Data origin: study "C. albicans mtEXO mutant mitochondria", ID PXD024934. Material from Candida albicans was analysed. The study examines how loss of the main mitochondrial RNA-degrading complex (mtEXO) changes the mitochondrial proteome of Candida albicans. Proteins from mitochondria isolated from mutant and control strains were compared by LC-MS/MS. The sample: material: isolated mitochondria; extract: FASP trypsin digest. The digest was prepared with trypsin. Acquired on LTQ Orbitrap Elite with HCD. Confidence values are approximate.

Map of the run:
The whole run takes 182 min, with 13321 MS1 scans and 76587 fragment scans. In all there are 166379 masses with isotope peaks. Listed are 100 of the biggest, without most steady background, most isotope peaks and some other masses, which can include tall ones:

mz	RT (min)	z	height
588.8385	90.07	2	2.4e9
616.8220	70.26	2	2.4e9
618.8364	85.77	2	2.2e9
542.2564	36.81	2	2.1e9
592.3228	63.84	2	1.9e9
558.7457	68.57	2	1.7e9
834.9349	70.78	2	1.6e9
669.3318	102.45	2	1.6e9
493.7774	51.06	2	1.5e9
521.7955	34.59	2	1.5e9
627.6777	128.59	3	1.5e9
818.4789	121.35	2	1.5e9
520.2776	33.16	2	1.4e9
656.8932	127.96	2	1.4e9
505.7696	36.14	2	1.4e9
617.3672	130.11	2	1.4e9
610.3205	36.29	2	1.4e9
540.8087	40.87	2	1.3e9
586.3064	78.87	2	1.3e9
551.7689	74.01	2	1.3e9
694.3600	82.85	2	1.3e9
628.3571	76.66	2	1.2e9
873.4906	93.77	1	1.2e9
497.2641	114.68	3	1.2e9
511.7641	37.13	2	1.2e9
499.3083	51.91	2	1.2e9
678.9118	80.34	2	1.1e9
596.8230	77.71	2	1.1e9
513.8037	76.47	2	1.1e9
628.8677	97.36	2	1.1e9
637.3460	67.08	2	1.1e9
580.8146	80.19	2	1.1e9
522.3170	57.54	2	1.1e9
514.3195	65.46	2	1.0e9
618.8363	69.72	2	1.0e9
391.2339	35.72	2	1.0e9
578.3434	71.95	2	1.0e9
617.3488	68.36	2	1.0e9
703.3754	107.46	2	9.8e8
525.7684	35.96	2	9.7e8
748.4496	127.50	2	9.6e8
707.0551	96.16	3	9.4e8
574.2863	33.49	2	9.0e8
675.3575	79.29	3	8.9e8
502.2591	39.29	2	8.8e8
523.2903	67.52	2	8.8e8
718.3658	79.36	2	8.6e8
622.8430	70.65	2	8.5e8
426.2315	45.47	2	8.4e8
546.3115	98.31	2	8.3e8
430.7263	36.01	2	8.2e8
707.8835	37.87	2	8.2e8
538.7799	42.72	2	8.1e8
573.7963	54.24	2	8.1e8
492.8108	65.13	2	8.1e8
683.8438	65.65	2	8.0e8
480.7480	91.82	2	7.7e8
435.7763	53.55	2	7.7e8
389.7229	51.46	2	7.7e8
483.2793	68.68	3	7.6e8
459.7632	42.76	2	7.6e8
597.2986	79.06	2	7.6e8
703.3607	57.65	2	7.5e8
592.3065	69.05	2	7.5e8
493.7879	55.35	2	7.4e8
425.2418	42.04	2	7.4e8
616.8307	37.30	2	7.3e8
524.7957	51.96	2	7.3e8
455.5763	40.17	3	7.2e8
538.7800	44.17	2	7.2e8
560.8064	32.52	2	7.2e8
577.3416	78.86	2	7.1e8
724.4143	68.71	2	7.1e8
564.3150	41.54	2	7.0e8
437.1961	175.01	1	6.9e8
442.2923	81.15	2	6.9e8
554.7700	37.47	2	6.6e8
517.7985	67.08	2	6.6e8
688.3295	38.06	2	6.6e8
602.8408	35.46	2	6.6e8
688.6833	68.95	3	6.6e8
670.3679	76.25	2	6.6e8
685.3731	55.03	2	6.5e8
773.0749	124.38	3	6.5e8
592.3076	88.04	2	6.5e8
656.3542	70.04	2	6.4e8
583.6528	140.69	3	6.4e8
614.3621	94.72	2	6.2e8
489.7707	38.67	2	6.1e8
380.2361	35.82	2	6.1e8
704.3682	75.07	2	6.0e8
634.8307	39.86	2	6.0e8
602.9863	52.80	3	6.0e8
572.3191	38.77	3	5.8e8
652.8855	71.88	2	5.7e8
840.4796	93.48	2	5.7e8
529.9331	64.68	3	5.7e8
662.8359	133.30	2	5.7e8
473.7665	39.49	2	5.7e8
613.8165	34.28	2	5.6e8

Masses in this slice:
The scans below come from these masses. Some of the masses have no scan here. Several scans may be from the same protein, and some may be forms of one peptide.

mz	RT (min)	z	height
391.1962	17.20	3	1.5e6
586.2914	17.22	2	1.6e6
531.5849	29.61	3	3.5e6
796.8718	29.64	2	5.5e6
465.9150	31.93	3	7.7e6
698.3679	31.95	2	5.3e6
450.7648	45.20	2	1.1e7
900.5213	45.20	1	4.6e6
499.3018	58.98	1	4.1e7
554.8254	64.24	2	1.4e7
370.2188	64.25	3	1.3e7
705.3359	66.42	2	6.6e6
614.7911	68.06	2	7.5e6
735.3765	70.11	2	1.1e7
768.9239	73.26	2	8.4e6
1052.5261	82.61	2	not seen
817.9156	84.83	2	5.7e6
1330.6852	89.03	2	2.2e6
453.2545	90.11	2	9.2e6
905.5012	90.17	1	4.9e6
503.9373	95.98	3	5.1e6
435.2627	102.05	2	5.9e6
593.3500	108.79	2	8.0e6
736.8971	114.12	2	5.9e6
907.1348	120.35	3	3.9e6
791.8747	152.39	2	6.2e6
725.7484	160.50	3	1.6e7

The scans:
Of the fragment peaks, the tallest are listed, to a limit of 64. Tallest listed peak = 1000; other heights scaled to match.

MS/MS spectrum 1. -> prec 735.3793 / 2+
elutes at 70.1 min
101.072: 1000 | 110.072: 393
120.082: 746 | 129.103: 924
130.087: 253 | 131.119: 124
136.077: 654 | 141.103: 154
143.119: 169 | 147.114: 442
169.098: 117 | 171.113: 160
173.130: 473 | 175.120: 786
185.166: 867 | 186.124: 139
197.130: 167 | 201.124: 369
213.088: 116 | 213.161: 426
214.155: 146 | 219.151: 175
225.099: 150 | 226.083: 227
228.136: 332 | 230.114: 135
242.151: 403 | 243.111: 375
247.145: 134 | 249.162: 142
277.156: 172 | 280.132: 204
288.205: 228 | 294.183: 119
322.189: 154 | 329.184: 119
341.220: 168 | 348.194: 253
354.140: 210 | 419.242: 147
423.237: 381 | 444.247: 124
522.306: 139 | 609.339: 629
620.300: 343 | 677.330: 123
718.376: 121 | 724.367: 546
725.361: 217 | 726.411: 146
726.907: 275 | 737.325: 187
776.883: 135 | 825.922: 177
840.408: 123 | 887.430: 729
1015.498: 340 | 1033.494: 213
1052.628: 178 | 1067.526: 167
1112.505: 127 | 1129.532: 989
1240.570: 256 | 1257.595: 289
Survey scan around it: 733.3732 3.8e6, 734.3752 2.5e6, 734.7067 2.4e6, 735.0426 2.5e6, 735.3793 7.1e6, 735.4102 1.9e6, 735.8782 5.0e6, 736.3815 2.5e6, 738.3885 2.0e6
Best match: VLQNQYDSVTFR
Probability: 99%
Also possible: none
Protein: Mitochondrial 15S rRNA processing factor CCM1 (PPR7, A0A1D8PIL7)
Interpreted peaks:
  101.072 immonium Q
  1129.532 y9
  185.166 a2
  175.120 y1
  120.082 immonium F
  887.430 y7
  136.077 immonium Y
  609.339 y5
  724.367 y6
  173.130 int VT-CO
  213.161 b2
  242.151 int LQ
  423.237 y3
  243.111 int QN
  201.124 int VT
  620.300 y10-H2O++
  1015.498 y8
  1257.595 y10
  1240.570 y10-NH3
  348.194 int VTF
  341.220 b3
  322.189 y2
  214.155 int LQ-CO
  522.306 y4
  1112.505 y9-NH3
  677.330 y11-NH3++

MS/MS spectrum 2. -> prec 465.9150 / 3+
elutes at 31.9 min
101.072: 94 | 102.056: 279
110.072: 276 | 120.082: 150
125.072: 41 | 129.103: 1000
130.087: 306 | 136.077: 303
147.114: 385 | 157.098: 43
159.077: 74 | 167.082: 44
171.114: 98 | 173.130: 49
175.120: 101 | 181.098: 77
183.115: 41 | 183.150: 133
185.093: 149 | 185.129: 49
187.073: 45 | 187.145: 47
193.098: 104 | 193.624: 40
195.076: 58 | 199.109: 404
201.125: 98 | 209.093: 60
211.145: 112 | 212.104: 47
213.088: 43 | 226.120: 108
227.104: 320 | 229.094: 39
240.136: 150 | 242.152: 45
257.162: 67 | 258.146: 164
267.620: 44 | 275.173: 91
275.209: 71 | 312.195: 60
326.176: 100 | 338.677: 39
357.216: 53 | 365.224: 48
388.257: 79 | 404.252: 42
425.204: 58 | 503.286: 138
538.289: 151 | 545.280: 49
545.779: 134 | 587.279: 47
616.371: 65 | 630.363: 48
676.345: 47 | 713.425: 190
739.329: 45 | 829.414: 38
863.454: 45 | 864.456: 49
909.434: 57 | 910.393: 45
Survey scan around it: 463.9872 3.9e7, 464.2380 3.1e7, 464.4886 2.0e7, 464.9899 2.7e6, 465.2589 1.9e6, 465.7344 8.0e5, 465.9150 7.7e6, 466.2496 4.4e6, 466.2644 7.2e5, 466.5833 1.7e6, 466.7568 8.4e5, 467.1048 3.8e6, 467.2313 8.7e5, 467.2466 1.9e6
Best match: DPNNNKPIDIQK
Probability: 99%
Also possible: none
Protein: Mitochondrial 15S rRNA processing factor CCM1 (PPR7, A0A1D8PIL7)
Interpreted peaks:
  129.103 y1-H2O
  147.114 y1
  130.087 y1-NH3
  713.425 y6
  258.146 y2-NH3
  185.093 a2
  503.286 y4
  101.072 immonium Q
  275.173 y2
  388.257 y3
  257.162 y2-H2O
  616.371 y5
  195.076 b2-H2O
  357.216 y6++
  213.088 b2

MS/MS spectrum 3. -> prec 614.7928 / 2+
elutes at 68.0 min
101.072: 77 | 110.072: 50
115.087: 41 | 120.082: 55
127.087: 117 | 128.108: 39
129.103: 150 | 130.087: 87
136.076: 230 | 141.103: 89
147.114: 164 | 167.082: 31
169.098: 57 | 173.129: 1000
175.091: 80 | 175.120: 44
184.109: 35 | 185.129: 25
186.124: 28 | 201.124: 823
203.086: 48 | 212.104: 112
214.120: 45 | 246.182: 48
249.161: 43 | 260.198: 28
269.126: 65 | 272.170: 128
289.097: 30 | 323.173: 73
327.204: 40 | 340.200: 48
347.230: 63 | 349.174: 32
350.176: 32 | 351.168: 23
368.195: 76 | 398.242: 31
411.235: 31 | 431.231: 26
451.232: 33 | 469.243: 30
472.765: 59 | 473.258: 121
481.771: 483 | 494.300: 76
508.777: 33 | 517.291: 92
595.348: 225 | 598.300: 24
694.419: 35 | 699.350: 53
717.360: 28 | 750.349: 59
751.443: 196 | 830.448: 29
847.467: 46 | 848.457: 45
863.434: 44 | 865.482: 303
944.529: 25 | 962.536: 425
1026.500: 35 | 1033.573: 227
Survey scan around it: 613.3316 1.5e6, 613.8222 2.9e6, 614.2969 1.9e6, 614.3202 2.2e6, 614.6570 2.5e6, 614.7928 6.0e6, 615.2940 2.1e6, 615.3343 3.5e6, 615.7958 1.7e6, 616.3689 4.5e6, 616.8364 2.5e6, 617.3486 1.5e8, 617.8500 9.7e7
Best match: AMYLC(+57.02)QISDK
Probability: 90%
Also possible: none
Protein: Mitochondrial 15S rRNA processing factor CCM1 (PPR7, A0A1D8PIL7)
Interpreted peaks:
  136.076 immonium Y
  147.114 y1
  129.103 y1-H2O
  130.087 y1-NH3
  175.091 a2
  101.072 immonium Q
  750.349 y6
  203.086 b2
  863.434 y7
  1026.500 y8
  349.174 y3

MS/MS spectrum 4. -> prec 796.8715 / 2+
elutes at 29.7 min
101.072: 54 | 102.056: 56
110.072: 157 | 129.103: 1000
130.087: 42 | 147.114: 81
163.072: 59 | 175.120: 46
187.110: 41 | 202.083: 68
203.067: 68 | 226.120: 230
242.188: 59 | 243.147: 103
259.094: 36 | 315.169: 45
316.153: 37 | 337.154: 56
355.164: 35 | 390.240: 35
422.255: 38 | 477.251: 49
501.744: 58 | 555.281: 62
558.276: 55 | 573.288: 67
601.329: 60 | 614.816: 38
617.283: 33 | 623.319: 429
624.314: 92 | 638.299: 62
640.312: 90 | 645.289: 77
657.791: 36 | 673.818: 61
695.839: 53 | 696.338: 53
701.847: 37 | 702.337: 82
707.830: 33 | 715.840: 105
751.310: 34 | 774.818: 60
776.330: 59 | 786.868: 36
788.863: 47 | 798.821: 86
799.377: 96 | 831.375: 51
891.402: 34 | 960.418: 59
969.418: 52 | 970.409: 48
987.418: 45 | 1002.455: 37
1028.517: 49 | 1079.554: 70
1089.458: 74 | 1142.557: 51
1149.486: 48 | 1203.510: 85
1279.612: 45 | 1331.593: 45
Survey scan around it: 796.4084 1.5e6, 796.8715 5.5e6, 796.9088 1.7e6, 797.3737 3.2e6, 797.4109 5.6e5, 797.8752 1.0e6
Best match: SDIKEEEEENKVSG
Probability: 99%
Also possible: none
Protein: Mitochondrial 15S rRNA processing factor CCM1 (PPR7, A0A1D8PIL7)
Interpreted peaks:
  715.840 b12++
  1203.510 b10
  702.337 b6
  1089.458 b9
  203.067 b2
  573.288 b5
  555.281 b5-H2O
  163.072 y2
  960.418 b8
  102.056 immonium E
  696.338 y12++ isotope
  695.839 y12++
  831.375 b7
  1149.486 y10
  1331.593 b11
  1002.455 y9-H2O
  316.153 b3
  657.791 b11-NH3++
  390.240 y4
  891.402 y8

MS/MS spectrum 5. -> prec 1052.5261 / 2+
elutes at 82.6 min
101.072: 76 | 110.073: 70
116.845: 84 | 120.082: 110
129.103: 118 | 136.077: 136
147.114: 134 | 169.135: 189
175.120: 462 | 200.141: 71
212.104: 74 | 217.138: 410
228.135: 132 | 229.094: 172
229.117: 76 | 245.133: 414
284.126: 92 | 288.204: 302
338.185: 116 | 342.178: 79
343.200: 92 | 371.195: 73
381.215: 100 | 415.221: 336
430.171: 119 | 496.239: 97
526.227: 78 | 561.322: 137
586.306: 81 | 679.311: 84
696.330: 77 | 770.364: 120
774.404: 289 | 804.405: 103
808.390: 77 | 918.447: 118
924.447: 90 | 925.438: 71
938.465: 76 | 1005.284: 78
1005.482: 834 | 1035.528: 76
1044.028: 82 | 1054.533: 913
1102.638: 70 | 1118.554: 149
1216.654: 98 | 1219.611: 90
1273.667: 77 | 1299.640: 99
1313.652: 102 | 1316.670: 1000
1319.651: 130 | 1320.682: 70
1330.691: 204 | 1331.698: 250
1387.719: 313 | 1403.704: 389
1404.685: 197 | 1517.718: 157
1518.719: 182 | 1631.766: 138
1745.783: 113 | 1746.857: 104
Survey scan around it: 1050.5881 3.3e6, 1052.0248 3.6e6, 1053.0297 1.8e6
Best match: IMINNNSPTISNNEC(+57.02)IIR selected as M+1
Probability: 80%
Also possible: IMINNN(+0.98)SPTISNNEC(+57.02)IIR (prob. 20%)
A deamidated peptide is hard to tell from a heavier isotope of the unmodified one.
Protein: Mitochondrial 15S rRNA processing factor CCM1 (PPR7, A0A1D8PIL7)
Interpreted peaks for the first candidate:
  1316.670 y11
  1005.482 y8
  175.120 y1
  245.133 b2
  217.138 a2
  1403.704 y12
  288.204 y2
  1518.719 y13 isotope
  229.094 int NN
  1517.718 y13
  1118.554 y9
  1631.766 y14
  561.322 y4
  228.135 int IN
  770.364 b7-NH3
  430.171 int NNNS
  918.447 y7
  804.405 y6
  1299.640 b12
  1219.611 y10
  586.306 b5
  342.178 int INN
  200.141 int IN-CO

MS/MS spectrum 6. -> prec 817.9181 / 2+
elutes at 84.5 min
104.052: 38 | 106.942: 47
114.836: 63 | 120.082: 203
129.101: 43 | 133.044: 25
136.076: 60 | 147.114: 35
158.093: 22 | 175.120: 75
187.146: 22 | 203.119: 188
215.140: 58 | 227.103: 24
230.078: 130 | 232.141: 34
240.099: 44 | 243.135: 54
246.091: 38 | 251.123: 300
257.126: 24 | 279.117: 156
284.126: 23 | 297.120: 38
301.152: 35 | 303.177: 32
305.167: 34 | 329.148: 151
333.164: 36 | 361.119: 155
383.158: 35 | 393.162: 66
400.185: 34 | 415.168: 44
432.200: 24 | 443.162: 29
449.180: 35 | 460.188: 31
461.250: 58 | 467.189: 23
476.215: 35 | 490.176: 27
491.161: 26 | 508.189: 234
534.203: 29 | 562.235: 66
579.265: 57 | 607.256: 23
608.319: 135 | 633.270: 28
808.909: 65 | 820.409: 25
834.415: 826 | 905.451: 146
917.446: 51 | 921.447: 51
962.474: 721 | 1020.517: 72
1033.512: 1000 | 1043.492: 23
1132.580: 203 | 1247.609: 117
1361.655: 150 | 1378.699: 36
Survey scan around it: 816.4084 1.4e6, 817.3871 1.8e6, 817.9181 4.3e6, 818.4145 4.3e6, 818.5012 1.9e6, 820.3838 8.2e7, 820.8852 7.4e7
Best match: QQGSTIVNEELFNR
Probability: 90%
Also possible: none
Protein: Mitochondrial 15S rRNA processing factor CCM1 (PPR7, A0A1D8PIL7)
Interpreted peaks:
  120.082 immonium F
  175.120 y1
  1020.517 y8
  808.909 p-H2O++
  921.447 y7
  240.099 b2-NH3
  297.120 b3-NH3
  1378.699 y12
  257.126 b2
  158.093 y1-NH3

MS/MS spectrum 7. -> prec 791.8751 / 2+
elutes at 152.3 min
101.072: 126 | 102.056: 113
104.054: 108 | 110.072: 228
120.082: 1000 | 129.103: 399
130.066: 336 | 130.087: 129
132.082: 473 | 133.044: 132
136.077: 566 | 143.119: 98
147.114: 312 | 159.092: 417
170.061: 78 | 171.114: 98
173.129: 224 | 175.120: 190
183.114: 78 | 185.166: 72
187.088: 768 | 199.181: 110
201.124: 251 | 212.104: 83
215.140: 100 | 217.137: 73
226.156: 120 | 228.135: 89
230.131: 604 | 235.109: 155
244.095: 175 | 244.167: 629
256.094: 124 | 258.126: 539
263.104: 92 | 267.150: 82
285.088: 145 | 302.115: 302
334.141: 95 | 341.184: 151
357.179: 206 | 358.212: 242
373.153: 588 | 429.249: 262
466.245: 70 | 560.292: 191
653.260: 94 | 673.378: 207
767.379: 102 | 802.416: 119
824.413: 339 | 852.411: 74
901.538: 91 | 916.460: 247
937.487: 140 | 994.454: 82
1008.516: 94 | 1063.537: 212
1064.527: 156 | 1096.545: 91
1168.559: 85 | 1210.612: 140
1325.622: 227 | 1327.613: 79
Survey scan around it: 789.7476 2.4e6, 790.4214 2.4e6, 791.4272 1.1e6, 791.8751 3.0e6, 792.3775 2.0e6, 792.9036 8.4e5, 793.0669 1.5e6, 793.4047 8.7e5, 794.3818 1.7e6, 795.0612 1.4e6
Best match: AWDFFNELMANPK
Probability: 99%
Also possible: none
Protein: Mitochondrial 15S rRNA processing factor CCM1 (PPR7, A0A1D8PIL7)
Interpreted peaks:
  120.082 immonium F
  244.167 y2
  230.131 a2
  373.153 b3
  258.126 b2
  159.092 immonium W
  129.103 y1-H2O
  147.114 y1
  302.115 int WD
  429.249 y4
  916.460 y8
  358.212 y3
  1325.622 y11
  1063.537 y9
  673.378 y6
  357.179 int NEL
  560.292 y5
  244.095 int NE
  235.109 int DF-CO
  341.184 y3-NH3
  1210.612 y10
  130.087 y1-NH3
  226.156 y2-H2O
  802.416 y7
  102.056 immonium E
  104.054 immonium M
  263.104 int DF
  212.104 int NP

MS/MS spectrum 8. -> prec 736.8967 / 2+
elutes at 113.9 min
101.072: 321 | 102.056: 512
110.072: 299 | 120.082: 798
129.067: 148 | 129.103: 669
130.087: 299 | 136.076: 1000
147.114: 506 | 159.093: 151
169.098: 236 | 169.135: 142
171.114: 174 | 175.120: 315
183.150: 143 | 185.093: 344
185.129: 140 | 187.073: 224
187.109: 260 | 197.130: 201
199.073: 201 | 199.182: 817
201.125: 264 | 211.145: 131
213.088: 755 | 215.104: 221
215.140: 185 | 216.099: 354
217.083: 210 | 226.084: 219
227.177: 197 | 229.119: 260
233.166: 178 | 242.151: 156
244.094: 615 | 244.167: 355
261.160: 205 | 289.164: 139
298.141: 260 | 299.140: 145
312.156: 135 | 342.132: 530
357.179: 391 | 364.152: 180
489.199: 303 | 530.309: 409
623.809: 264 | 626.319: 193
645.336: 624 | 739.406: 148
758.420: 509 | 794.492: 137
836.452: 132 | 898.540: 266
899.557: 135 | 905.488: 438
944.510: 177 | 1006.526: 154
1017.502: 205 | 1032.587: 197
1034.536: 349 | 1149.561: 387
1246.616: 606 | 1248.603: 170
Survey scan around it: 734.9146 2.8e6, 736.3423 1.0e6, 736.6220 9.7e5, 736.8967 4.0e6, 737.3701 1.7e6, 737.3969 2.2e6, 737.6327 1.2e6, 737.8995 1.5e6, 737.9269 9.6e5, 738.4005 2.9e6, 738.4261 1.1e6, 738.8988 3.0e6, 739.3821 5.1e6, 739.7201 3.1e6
Best match: LIPDEFIDQINR
Probability: 99%
Also possible: none
Protein: Mitochondrial 15S rRNA processing factor CCM1 (PPR7, A0A1D8PIL7)
Interpreted peaks:
  199.182 a2
  120.082 immonium F
  645.336 y5
  1246.616 y10
  342.132 int PDE
  102.056 immonium E
  758.420 y6
  905.488 y7
  530.309 y4
  357.179 int IDQ
  1149.561 y9
  1034.536 y8
  101.072 immonium Q
  175.120 y1
  489.199 int PDEF
  623.809 y10++
  1017.502 y8-NH3
  227.177 b2
  289.164 y2

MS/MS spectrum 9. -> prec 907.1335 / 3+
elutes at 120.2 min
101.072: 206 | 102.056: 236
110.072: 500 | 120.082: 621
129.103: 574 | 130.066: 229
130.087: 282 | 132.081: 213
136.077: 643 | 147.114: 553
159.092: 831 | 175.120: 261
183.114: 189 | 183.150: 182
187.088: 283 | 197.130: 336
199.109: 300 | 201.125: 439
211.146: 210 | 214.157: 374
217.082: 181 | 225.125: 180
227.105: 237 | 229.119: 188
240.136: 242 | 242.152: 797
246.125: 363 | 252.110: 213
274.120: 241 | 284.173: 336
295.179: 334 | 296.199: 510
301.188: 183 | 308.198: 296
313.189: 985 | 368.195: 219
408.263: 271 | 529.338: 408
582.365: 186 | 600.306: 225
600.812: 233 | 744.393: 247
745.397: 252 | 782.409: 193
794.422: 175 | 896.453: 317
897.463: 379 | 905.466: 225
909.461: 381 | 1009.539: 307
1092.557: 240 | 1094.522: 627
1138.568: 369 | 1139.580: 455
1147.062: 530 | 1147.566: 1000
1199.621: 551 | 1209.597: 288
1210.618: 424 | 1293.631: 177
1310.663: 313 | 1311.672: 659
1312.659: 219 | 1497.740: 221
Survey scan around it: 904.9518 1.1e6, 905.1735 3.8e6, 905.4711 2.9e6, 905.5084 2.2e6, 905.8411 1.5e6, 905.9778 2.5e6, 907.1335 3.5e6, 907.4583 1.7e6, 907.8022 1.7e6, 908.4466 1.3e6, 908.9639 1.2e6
Best match: QLALPPLPTTSNNGDPELDSFNIHK selected as M+1
Probability: 80%
Also possible: QLALPPLPTTSNN(+0.98)GDPELDSFNIHK (prob. 5%)
A deamidated peptide is hard to tell from a heavier isotope of the unmodified one.
Protein: Mitochondrial 15S rRNA processing factor CCM1 (PPR7, A0A1D8PIL7)
Interpreted peaks for the first candidate:
  1147.566 y21++ isotope
  313.189 b3
  242.152 b2
  120.082 immonium F
  129.103 y1-H2O
  147.114 y1
  1199.621 y10
  1147.062 y21++
  110.072 immonium H
  214.157 a2
  1138.568 y21-NH3++
  284.173 y2
  295.179 b3-H2O
  308.198 int LPP
  130.087 y1-NH3
  408.263 b4-H2O
  745.397 y6
  102.056 immonium E
  600.812 y10++ isotope
  600.306 y10++
  101.072 a1
  225.125 b2-NH3

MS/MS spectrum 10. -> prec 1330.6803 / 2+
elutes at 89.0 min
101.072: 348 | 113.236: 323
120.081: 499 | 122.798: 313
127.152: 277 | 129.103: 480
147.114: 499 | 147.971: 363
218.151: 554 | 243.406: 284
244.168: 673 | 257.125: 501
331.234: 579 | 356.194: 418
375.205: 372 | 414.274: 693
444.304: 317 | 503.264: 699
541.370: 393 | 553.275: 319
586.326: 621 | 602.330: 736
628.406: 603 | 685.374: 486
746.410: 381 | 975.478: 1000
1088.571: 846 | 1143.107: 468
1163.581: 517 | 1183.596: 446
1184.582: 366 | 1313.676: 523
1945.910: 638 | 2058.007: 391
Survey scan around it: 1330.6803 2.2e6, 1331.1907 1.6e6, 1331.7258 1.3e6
Best match: FVQQVIGEQEEGKDIDTDSPIIAK selected as M+1
Probability: 75%
Also possible: FVQQVIGEQ(+0.98)EEGKDIDTDSPIIAK (prob. 15%)
A deamidated peptide is hard to tell from a heavier isotope of the unmodified one.
Protein: Mitochondrial 15S rRNA processing factor CCM1 (PPR7, A0A1D8PIL7)
Interpreted peaks for the first candidate:
  602.330 b5
  503.264 b4
  628.406 y6
  331.234 y3
  218.151 y2
  120.081 immonium F
  147.114 y1
  129.103 y1-H2O
  356.194 int VQQ
  541.370 y5
  2058.007 y19
  375.205 b3
  101.072 immonium Q

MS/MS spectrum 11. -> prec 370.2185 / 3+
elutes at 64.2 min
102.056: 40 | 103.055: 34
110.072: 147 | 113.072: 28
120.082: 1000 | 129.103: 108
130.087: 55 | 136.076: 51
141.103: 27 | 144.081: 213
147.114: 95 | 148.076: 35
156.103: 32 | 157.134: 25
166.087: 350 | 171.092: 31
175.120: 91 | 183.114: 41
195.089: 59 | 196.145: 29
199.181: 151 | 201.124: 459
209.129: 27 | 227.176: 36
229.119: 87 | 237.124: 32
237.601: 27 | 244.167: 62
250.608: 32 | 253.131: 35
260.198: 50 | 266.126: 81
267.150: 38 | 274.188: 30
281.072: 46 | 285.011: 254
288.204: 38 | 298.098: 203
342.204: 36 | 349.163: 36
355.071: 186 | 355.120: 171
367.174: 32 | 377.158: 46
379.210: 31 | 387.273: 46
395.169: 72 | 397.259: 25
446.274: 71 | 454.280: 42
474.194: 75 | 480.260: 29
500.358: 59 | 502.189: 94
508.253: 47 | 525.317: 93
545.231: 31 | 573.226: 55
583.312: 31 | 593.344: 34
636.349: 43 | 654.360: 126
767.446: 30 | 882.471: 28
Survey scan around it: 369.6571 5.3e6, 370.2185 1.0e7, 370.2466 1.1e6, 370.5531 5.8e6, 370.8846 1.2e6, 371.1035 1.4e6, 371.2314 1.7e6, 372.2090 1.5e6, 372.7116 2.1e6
Best match: LLDIEAGHIK
Probability: 99%
Also possible: none
Protein: Mitochondrial 15S rRNA processing factor CCM1 (PPR7, A0A1D8PIL7)
Interpreted peaks:
  199.181 a2
  110.072 immonium H
  654.360 y6
  129.103 y1-H2O
  147.114 y1
  525.317 y5
  130.087 y1-NH3
  260.198 y2
  636.349 y6-H2O
  454.280 y4
  102.056 immonium E
  227.176 b2
  342.204 b3
  767.446 y7
  882.471 y8
  397.259 y3

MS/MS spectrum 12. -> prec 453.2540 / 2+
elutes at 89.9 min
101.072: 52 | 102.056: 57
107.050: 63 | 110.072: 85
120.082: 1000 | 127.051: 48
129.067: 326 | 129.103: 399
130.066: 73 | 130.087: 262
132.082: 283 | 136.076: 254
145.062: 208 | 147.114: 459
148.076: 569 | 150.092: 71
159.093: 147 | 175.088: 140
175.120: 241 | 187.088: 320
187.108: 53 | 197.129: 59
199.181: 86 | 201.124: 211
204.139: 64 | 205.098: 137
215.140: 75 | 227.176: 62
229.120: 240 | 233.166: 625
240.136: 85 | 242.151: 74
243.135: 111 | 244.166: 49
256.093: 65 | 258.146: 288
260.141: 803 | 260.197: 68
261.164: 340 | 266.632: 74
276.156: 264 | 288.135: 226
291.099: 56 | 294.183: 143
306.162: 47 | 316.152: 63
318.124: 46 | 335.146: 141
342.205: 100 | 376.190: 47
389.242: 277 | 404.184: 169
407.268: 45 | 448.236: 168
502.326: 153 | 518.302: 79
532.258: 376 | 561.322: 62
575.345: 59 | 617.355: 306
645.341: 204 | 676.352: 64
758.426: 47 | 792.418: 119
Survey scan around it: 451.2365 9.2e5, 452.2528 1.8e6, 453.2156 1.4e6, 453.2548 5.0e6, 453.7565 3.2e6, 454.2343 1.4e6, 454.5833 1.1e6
Best match: FLLPMER
Probability: 95%
Also possible: none
Protein: Protein MAM3 (CAALFM_C305410WA, A0A1D8PK91)
Interpreted peaks:
  120.082 immonium F
  233.166 a2
  532.258 y4
  261.164 b2
  175.120 y1
  645.341 y5
  266.632 y4++
  102.056 immonium E
  758.426 y6

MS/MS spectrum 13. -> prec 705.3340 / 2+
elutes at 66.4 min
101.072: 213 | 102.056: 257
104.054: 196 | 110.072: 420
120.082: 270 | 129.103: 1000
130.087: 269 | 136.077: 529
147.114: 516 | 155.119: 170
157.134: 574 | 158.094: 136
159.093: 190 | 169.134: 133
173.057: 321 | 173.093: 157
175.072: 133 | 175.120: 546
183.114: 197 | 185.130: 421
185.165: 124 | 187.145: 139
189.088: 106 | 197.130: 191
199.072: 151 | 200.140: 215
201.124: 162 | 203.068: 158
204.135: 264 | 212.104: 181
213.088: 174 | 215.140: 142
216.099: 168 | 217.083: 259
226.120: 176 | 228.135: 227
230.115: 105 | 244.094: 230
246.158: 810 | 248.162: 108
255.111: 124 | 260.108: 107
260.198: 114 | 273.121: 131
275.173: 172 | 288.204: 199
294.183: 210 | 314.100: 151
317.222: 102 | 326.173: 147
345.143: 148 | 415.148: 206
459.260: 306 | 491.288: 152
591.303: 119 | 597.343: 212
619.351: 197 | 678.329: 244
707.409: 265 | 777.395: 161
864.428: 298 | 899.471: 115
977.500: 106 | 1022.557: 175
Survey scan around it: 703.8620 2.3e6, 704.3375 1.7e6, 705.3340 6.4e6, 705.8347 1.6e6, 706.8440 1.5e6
Best match: DSETLSVSNMAAGK
Probability: 99%
Also possible: none
Protein: Mitochondrial 15S rRNA processing factor CCM1 (PPR7, A0A1D8PIL7)
Interpreted peaks:
  129.103 y1-H2O
  147.114 y1
  864.428 y9
  130.087 y1-NH3
  204.135 y2
  102.056 immonium E
  678.329 y7
  415.148 b4-H2O
  104.054 immonium M
  275.173 y3
  777.395 y8
  203.068 b2
  314.100 b3-H2O
  175.072 a2
  591.303 y6
  977.500 y10

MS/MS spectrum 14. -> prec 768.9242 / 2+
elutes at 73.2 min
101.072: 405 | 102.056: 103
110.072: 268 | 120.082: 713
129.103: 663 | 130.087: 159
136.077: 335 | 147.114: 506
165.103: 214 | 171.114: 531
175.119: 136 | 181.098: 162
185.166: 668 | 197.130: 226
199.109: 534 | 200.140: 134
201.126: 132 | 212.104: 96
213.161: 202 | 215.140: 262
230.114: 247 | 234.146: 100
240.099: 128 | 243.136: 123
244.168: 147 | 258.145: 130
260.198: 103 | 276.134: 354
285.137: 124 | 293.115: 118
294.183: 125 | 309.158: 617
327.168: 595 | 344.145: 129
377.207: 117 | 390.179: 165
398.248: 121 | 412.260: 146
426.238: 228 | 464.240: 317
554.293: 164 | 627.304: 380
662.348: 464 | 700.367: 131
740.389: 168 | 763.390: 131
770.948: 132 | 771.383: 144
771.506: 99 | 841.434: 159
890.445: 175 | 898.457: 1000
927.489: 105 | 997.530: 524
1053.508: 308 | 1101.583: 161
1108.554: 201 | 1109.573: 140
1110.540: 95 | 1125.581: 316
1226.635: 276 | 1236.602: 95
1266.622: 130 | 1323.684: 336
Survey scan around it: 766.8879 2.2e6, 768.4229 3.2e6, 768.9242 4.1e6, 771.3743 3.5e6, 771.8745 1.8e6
Best match: LVPTQVGTIYSTEK selected as M+1
Probability: 99%
Also possible: none
Protein: Protein MAM3 (CAALFM_C305410WA, A0A1D8PK91)
Interpreted peaks:
  898.457 y8
  185.166 a2
  129.103 y1-H2O
  309.158 int PTQ-H2O
  327.168 int PTQ
  997.530 y9
  147.114 y1
  662.348 y12++
  101.072 immonium Q
  627.304 y5
  1323.684 y12
  136.077 immonium Y
  464.240 y4
  1125.581 y10
  1226.635 y11
  426.238 int VPTQ
  213.161 b2
  1108.554 y10-NH3
  740.389 y6
  554.293 y10-H2O++
  841.434 y7
  130.087 y1-NH3
  258.145 y2-H2O
  377.207 y3
  102.056 immonium E

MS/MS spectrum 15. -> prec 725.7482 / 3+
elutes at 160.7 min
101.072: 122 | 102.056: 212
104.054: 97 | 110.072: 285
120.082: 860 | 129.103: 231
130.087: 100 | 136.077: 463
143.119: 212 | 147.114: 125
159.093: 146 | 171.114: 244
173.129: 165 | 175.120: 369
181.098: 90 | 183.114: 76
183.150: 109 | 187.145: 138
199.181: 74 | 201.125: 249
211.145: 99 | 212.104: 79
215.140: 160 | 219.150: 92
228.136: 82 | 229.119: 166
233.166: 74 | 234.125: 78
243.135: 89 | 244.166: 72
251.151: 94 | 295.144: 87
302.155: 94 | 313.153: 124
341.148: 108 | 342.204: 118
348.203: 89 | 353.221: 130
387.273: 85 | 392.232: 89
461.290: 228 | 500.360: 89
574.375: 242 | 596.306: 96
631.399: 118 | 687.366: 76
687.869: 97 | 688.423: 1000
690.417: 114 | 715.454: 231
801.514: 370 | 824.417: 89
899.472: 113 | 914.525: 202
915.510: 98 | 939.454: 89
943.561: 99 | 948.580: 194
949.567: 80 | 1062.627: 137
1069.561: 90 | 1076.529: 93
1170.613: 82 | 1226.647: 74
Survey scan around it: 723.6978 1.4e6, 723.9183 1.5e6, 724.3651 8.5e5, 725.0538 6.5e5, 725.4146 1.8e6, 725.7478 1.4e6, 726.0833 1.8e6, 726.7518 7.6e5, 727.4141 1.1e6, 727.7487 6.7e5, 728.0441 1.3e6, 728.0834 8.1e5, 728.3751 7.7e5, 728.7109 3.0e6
Best match: IPIHLPNEPTNFIGMLLVR selected as M+1
Probability: 99%
Also possible: none
Protein: Protein MAM3 (CAALFM_C305410WA, A0A1D8PK91)
Interpreted peaks:
  688.423 y6
  120.082 immonium F
  801.514 y7
  175.120 y1
  110.072 immonium H
  171.114 int IG
  574.375 b5
  461.290 b4
  143.119 int IG-CO
  102.056 immonium E
  914.525 b8
  948.580 y8
  1062.627 y9
  313.153 int PTN
  631.399 y5
  183.150 a2
  341.148 int PNE
  211.145 b2
  687.869 b12++ isotope
  104.054 immonium M
  251.151 int IH
  302.155 int IGM
  348.203 int PIH
  500.360 y4
  295.144 int PTN-H2O
  387.273 y3
  212.104 int PN
  687.366 b12++
  1226.647 b11

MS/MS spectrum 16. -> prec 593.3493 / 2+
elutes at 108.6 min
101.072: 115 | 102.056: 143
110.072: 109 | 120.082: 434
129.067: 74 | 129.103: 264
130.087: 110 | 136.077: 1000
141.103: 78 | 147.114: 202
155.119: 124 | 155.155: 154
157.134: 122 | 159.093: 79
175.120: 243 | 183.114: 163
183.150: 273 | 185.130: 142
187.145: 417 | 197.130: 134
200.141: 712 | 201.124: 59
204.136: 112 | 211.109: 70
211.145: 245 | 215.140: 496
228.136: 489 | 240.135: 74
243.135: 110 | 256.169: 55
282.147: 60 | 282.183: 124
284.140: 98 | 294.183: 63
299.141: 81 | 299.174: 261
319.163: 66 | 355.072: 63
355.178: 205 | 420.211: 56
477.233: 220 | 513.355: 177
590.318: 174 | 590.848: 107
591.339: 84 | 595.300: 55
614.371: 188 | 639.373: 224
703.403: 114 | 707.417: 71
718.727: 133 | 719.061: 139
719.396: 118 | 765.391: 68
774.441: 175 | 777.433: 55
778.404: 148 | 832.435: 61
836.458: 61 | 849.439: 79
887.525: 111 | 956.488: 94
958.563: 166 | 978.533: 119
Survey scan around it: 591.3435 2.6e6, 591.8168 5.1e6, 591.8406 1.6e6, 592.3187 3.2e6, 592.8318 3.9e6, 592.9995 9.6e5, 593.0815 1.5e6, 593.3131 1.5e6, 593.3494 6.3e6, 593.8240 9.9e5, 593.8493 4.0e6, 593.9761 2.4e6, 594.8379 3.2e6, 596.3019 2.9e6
Best match: NLALALLGTDGK
Probability: 99%
Also possible: none
Protein: Mitochondrial 15S rRNA processing factor CCM1 (PPR7, A0A1D8PIL7)
Interpreted peaks:
  200.141 a2
  228.136 b2
  129.103 y1-H2O
  299.174 b3
  477.233 y5
  147.114 y1
  774.441 y8
  590.318 y6
  958.563 y10
  703.403 y7
  204.136 y2
  887.525 y9
  130.087 y1-NH3
  211.109 b2-NH3
  319.163 y3
  282.147 b3-NH3
  420.211 y4
  256.169 int ALA

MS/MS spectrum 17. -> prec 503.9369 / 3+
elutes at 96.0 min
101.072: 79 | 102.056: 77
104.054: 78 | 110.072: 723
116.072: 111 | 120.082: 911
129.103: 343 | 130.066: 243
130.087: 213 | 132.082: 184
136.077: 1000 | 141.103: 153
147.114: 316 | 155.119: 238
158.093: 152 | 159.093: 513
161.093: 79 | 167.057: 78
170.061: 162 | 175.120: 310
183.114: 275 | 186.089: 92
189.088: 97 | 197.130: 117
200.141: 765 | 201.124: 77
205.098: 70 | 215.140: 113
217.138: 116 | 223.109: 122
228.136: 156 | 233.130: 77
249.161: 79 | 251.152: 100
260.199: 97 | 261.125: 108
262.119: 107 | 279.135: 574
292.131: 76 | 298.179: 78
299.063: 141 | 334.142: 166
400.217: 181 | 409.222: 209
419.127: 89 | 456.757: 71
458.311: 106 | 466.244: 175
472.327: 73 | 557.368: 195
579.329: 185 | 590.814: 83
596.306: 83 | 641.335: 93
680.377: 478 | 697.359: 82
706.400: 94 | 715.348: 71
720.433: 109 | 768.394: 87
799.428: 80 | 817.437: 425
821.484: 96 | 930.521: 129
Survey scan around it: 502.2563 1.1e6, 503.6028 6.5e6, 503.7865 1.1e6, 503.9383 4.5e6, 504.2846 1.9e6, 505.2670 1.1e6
Best match: NLTSYLHTLYQR selected as M+1
Probability: 99%
Also possible: none
Protein: Protein MAM3 (CAALFM_C305410WA, A0A1D8PK91)
Interpreted peaks:
  136.077 immonium Y
  200.141 a2
  110.072 immonium H
  680.377 y5
  817.437 y6
  175.120 y1
  409.222 y6++
  579.329 y4
  400.217 y6-H2O++
  466.244 y3
  228.136 b2
  158.093 y1-NH3
  930.521 y7
  197.130 int LT-H2O
  215.140 int LT
  251.152 int LH
  189.088 int TS
  641.335 y10++
  590.814 y9++
  799.428 y6-H2O
  161.093 int TS-CO
  101.072 immonium Q
  292.131 int YQ
  456.757 y7-H2O++

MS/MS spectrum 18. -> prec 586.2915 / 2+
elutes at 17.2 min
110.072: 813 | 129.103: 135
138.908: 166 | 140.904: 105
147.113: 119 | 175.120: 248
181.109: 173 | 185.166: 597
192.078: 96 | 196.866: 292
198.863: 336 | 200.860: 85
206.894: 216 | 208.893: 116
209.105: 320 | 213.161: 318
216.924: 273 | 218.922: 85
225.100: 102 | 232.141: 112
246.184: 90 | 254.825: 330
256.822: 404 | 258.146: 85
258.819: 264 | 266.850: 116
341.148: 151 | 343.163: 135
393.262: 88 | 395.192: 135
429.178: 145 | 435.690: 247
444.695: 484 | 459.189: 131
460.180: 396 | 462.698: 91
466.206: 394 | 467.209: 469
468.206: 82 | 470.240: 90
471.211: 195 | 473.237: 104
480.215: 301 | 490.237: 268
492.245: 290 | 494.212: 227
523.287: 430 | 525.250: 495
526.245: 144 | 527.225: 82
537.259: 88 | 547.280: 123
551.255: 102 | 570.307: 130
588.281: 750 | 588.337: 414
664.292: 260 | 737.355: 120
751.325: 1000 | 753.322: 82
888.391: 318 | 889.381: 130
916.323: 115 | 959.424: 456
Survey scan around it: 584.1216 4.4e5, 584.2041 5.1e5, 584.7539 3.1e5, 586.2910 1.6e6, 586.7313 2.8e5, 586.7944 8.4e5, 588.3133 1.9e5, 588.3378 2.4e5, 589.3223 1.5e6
Best match: VIAHSGDSTER
Probability: 99%
Also possible: none
Protein: Protein MAM3 (CAALFM_C305410WA, A0A1D8PK91)
Interpreted peaks:
  751.325 y7
  110.072 immonium H
  185.166 a2
  444.695 y8++
  959.424 y9
  888.391 y8
  213.161 b2
  480.215 y9++
  492.245 y4
  490.237 b10-H2O++
  664.292 y6
  175.120 y1
  435.690 y8-H2O++
  471.211 y9-H2O++

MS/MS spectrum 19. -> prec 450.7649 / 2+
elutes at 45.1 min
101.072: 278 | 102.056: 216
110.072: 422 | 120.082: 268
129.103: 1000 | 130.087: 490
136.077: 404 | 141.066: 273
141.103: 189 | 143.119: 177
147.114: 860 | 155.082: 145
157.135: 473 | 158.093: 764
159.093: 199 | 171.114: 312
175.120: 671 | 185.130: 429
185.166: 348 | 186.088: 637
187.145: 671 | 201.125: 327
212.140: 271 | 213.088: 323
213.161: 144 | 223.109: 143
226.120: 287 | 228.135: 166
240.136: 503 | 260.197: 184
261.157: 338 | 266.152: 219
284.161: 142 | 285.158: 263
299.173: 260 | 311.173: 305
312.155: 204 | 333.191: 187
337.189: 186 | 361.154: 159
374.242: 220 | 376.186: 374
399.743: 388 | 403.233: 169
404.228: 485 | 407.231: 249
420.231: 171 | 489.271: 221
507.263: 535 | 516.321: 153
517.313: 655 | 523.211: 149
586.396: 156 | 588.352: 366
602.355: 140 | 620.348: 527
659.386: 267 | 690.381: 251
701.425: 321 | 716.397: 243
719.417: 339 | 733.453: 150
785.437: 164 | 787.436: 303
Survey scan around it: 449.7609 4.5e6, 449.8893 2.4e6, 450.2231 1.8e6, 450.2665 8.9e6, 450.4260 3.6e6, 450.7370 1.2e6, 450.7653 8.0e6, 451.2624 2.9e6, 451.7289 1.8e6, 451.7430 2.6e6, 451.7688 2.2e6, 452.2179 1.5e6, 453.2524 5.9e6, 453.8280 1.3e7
Best match: IANLINDK
Probability: 99%
Also possible: none
Protein: Mitochondrial 15S rRNA processing factor CCM1 (PPR7, A0A1D8PIL7)
Interpreted peaks:
  129.103 y1-H2O
  147.114 y1
  130.087 y1-NH3
  157.135 a2
  185.130 b2
  376.186 y3
  787.436 y7
  299.173 b3
  716.397 y6
  489.271 y4
  602.355 y5

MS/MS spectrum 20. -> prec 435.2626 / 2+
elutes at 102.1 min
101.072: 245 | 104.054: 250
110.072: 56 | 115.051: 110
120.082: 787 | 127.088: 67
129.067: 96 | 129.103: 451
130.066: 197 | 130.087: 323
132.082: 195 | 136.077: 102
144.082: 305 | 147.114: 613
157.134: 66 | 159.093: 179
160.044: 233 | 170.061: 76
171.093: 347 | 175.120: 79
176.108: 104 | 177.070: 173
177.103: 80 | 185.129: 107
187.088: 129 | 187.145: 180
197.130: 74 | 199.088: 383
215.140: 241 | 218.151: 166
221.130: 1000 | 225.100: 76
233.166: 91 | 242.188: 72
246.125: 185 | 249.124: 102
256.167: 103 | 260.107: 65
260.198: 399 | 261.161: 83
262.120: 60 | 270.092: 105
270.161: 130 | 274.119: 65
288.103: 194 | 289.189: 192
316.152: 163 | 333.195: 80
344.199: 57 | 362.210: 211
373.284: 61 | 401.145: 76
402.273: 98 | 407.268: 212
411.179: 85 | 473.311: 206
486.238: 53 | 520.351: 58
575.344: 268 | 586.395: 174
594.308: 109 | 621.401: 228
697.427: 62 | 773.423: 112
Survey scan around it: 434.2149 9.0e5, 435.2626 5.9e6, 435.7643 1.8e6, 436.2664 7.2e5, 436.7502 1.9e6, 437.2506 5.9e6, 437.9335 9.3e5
Best match: TFTIFLK
Probability: 99%
Also possible: none
Protein: Mitochondrial 15S rRNA processing factor CCM1 (PPR7, A0A1D8PIL7)
Interpreted peaks:
  221.130 a2
  120.082 immonium F
  147.114 y1
  129.103 y1-H2O
  260.198 y2
  130.087 y1-NH3
  621.401 y5
  407.268 y3
  362.210 int FTI
  249.124 b2
  242.188 y2-H2O
  520.351 y4
  344.199 int FTI-H2O

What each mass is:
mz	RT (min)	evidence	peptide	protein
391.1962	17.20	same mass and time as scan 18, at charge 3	VIAHSGDSTER	Protein MAM3 (A0A1D8PK91)
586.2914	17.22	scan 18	VIAHSGDSTER	Protein MAM3 (A0A1D8PK91)
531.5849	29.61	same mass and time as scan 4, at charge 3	SDIKEEEEENKVSG	PPR7
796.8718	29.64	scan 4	SDIKEEEEENKVSG	PPR7
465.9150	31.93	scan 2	DPNNNKPIDIQK	PPR7
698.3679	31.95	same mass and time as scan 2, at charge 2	DPNNNKPIDIQK	PPR7
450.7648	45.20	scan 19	IANLINDK	PPR7
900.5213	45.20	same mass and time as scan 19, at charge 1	IANLINDK	PPR7
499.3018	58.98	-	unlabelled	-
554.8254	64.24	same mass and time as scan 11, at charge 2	LLDIEAGHIK	PPR7
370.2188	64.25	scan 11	LLDIEAGHIK	PPR7
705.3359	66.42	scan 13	DSETLSVSNMAAGK	PPR7
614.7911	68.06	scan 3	AMYLC(+57.02)QISDK	PPR7
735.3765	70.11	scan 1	VLQNQYDSVTFR	PPR7
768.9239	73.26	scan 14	LVPTQVGTIYSTEK selected as M+1	Protein MAM3 (A0A1D8PK91)
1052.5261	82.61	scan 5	IMINNNSPTISNNEC(+57.02)IIR selected as M+1 (uncertain)	PPR7
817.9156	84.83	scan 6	QQGSTIVNEELFNR	PPR7
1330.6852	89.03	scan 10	FVQQVIGEQEEGKDIDTDSPIIAK selected as M+1 (uncertain)	PPR7
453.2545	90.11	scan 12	FLLPMER	Protein MAM3 (A0A1D8PK91)
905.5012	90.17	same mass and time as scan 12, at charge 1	FLLPMER	Protein MAM3 (A0A1D8PK91)
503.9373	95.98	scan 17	NLTSYLHTLYQR selected as M+1	Protein MAM3 (A0A1D8PK91)
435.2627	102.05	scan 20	TFTIFLK	PPR7
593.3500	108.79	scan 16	NLALALLGTDGK	PPR7
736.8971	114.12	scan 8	LIPDEFIDQINR	PPR7
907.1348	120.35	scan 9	QLALPPLPTTSNNGDPELDSFNIHK selected as M+1 (uncertain)	PPR7
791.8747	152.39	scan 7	AWDFFNELMANPK	PPR7
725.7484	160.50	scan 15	IPIHLPNEPTNFIGMLLVR selected as M+1	Protein MAM3 (A0A1D8PK91)

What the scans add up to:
- Scans 1, 2, 3, 4, 5, 6, 7, 8, 9, 10, 11, 13, 16, 19 and 20: 15 peptides of Mitochondrial 15S rRNA processing factor CCM1 (PPR7, A0A1D8PIL7). These scans cover residues 81-104, 138-149, 174-183, 246-259, 309-321, 333-339, 352-379, 390-414, 490-513, 552-559, 668-681, 821-832 and 971-984 of its 984 residues.
- Scans 12, 14, 15, 17 and 18: 5 peptides of Protein MAM3 (CAALFM_C305410WA, A0A1D8PK91). These scans cover residues 111-121, 306-324, 425-436, 559-572 and 592-598 of its 780 residues.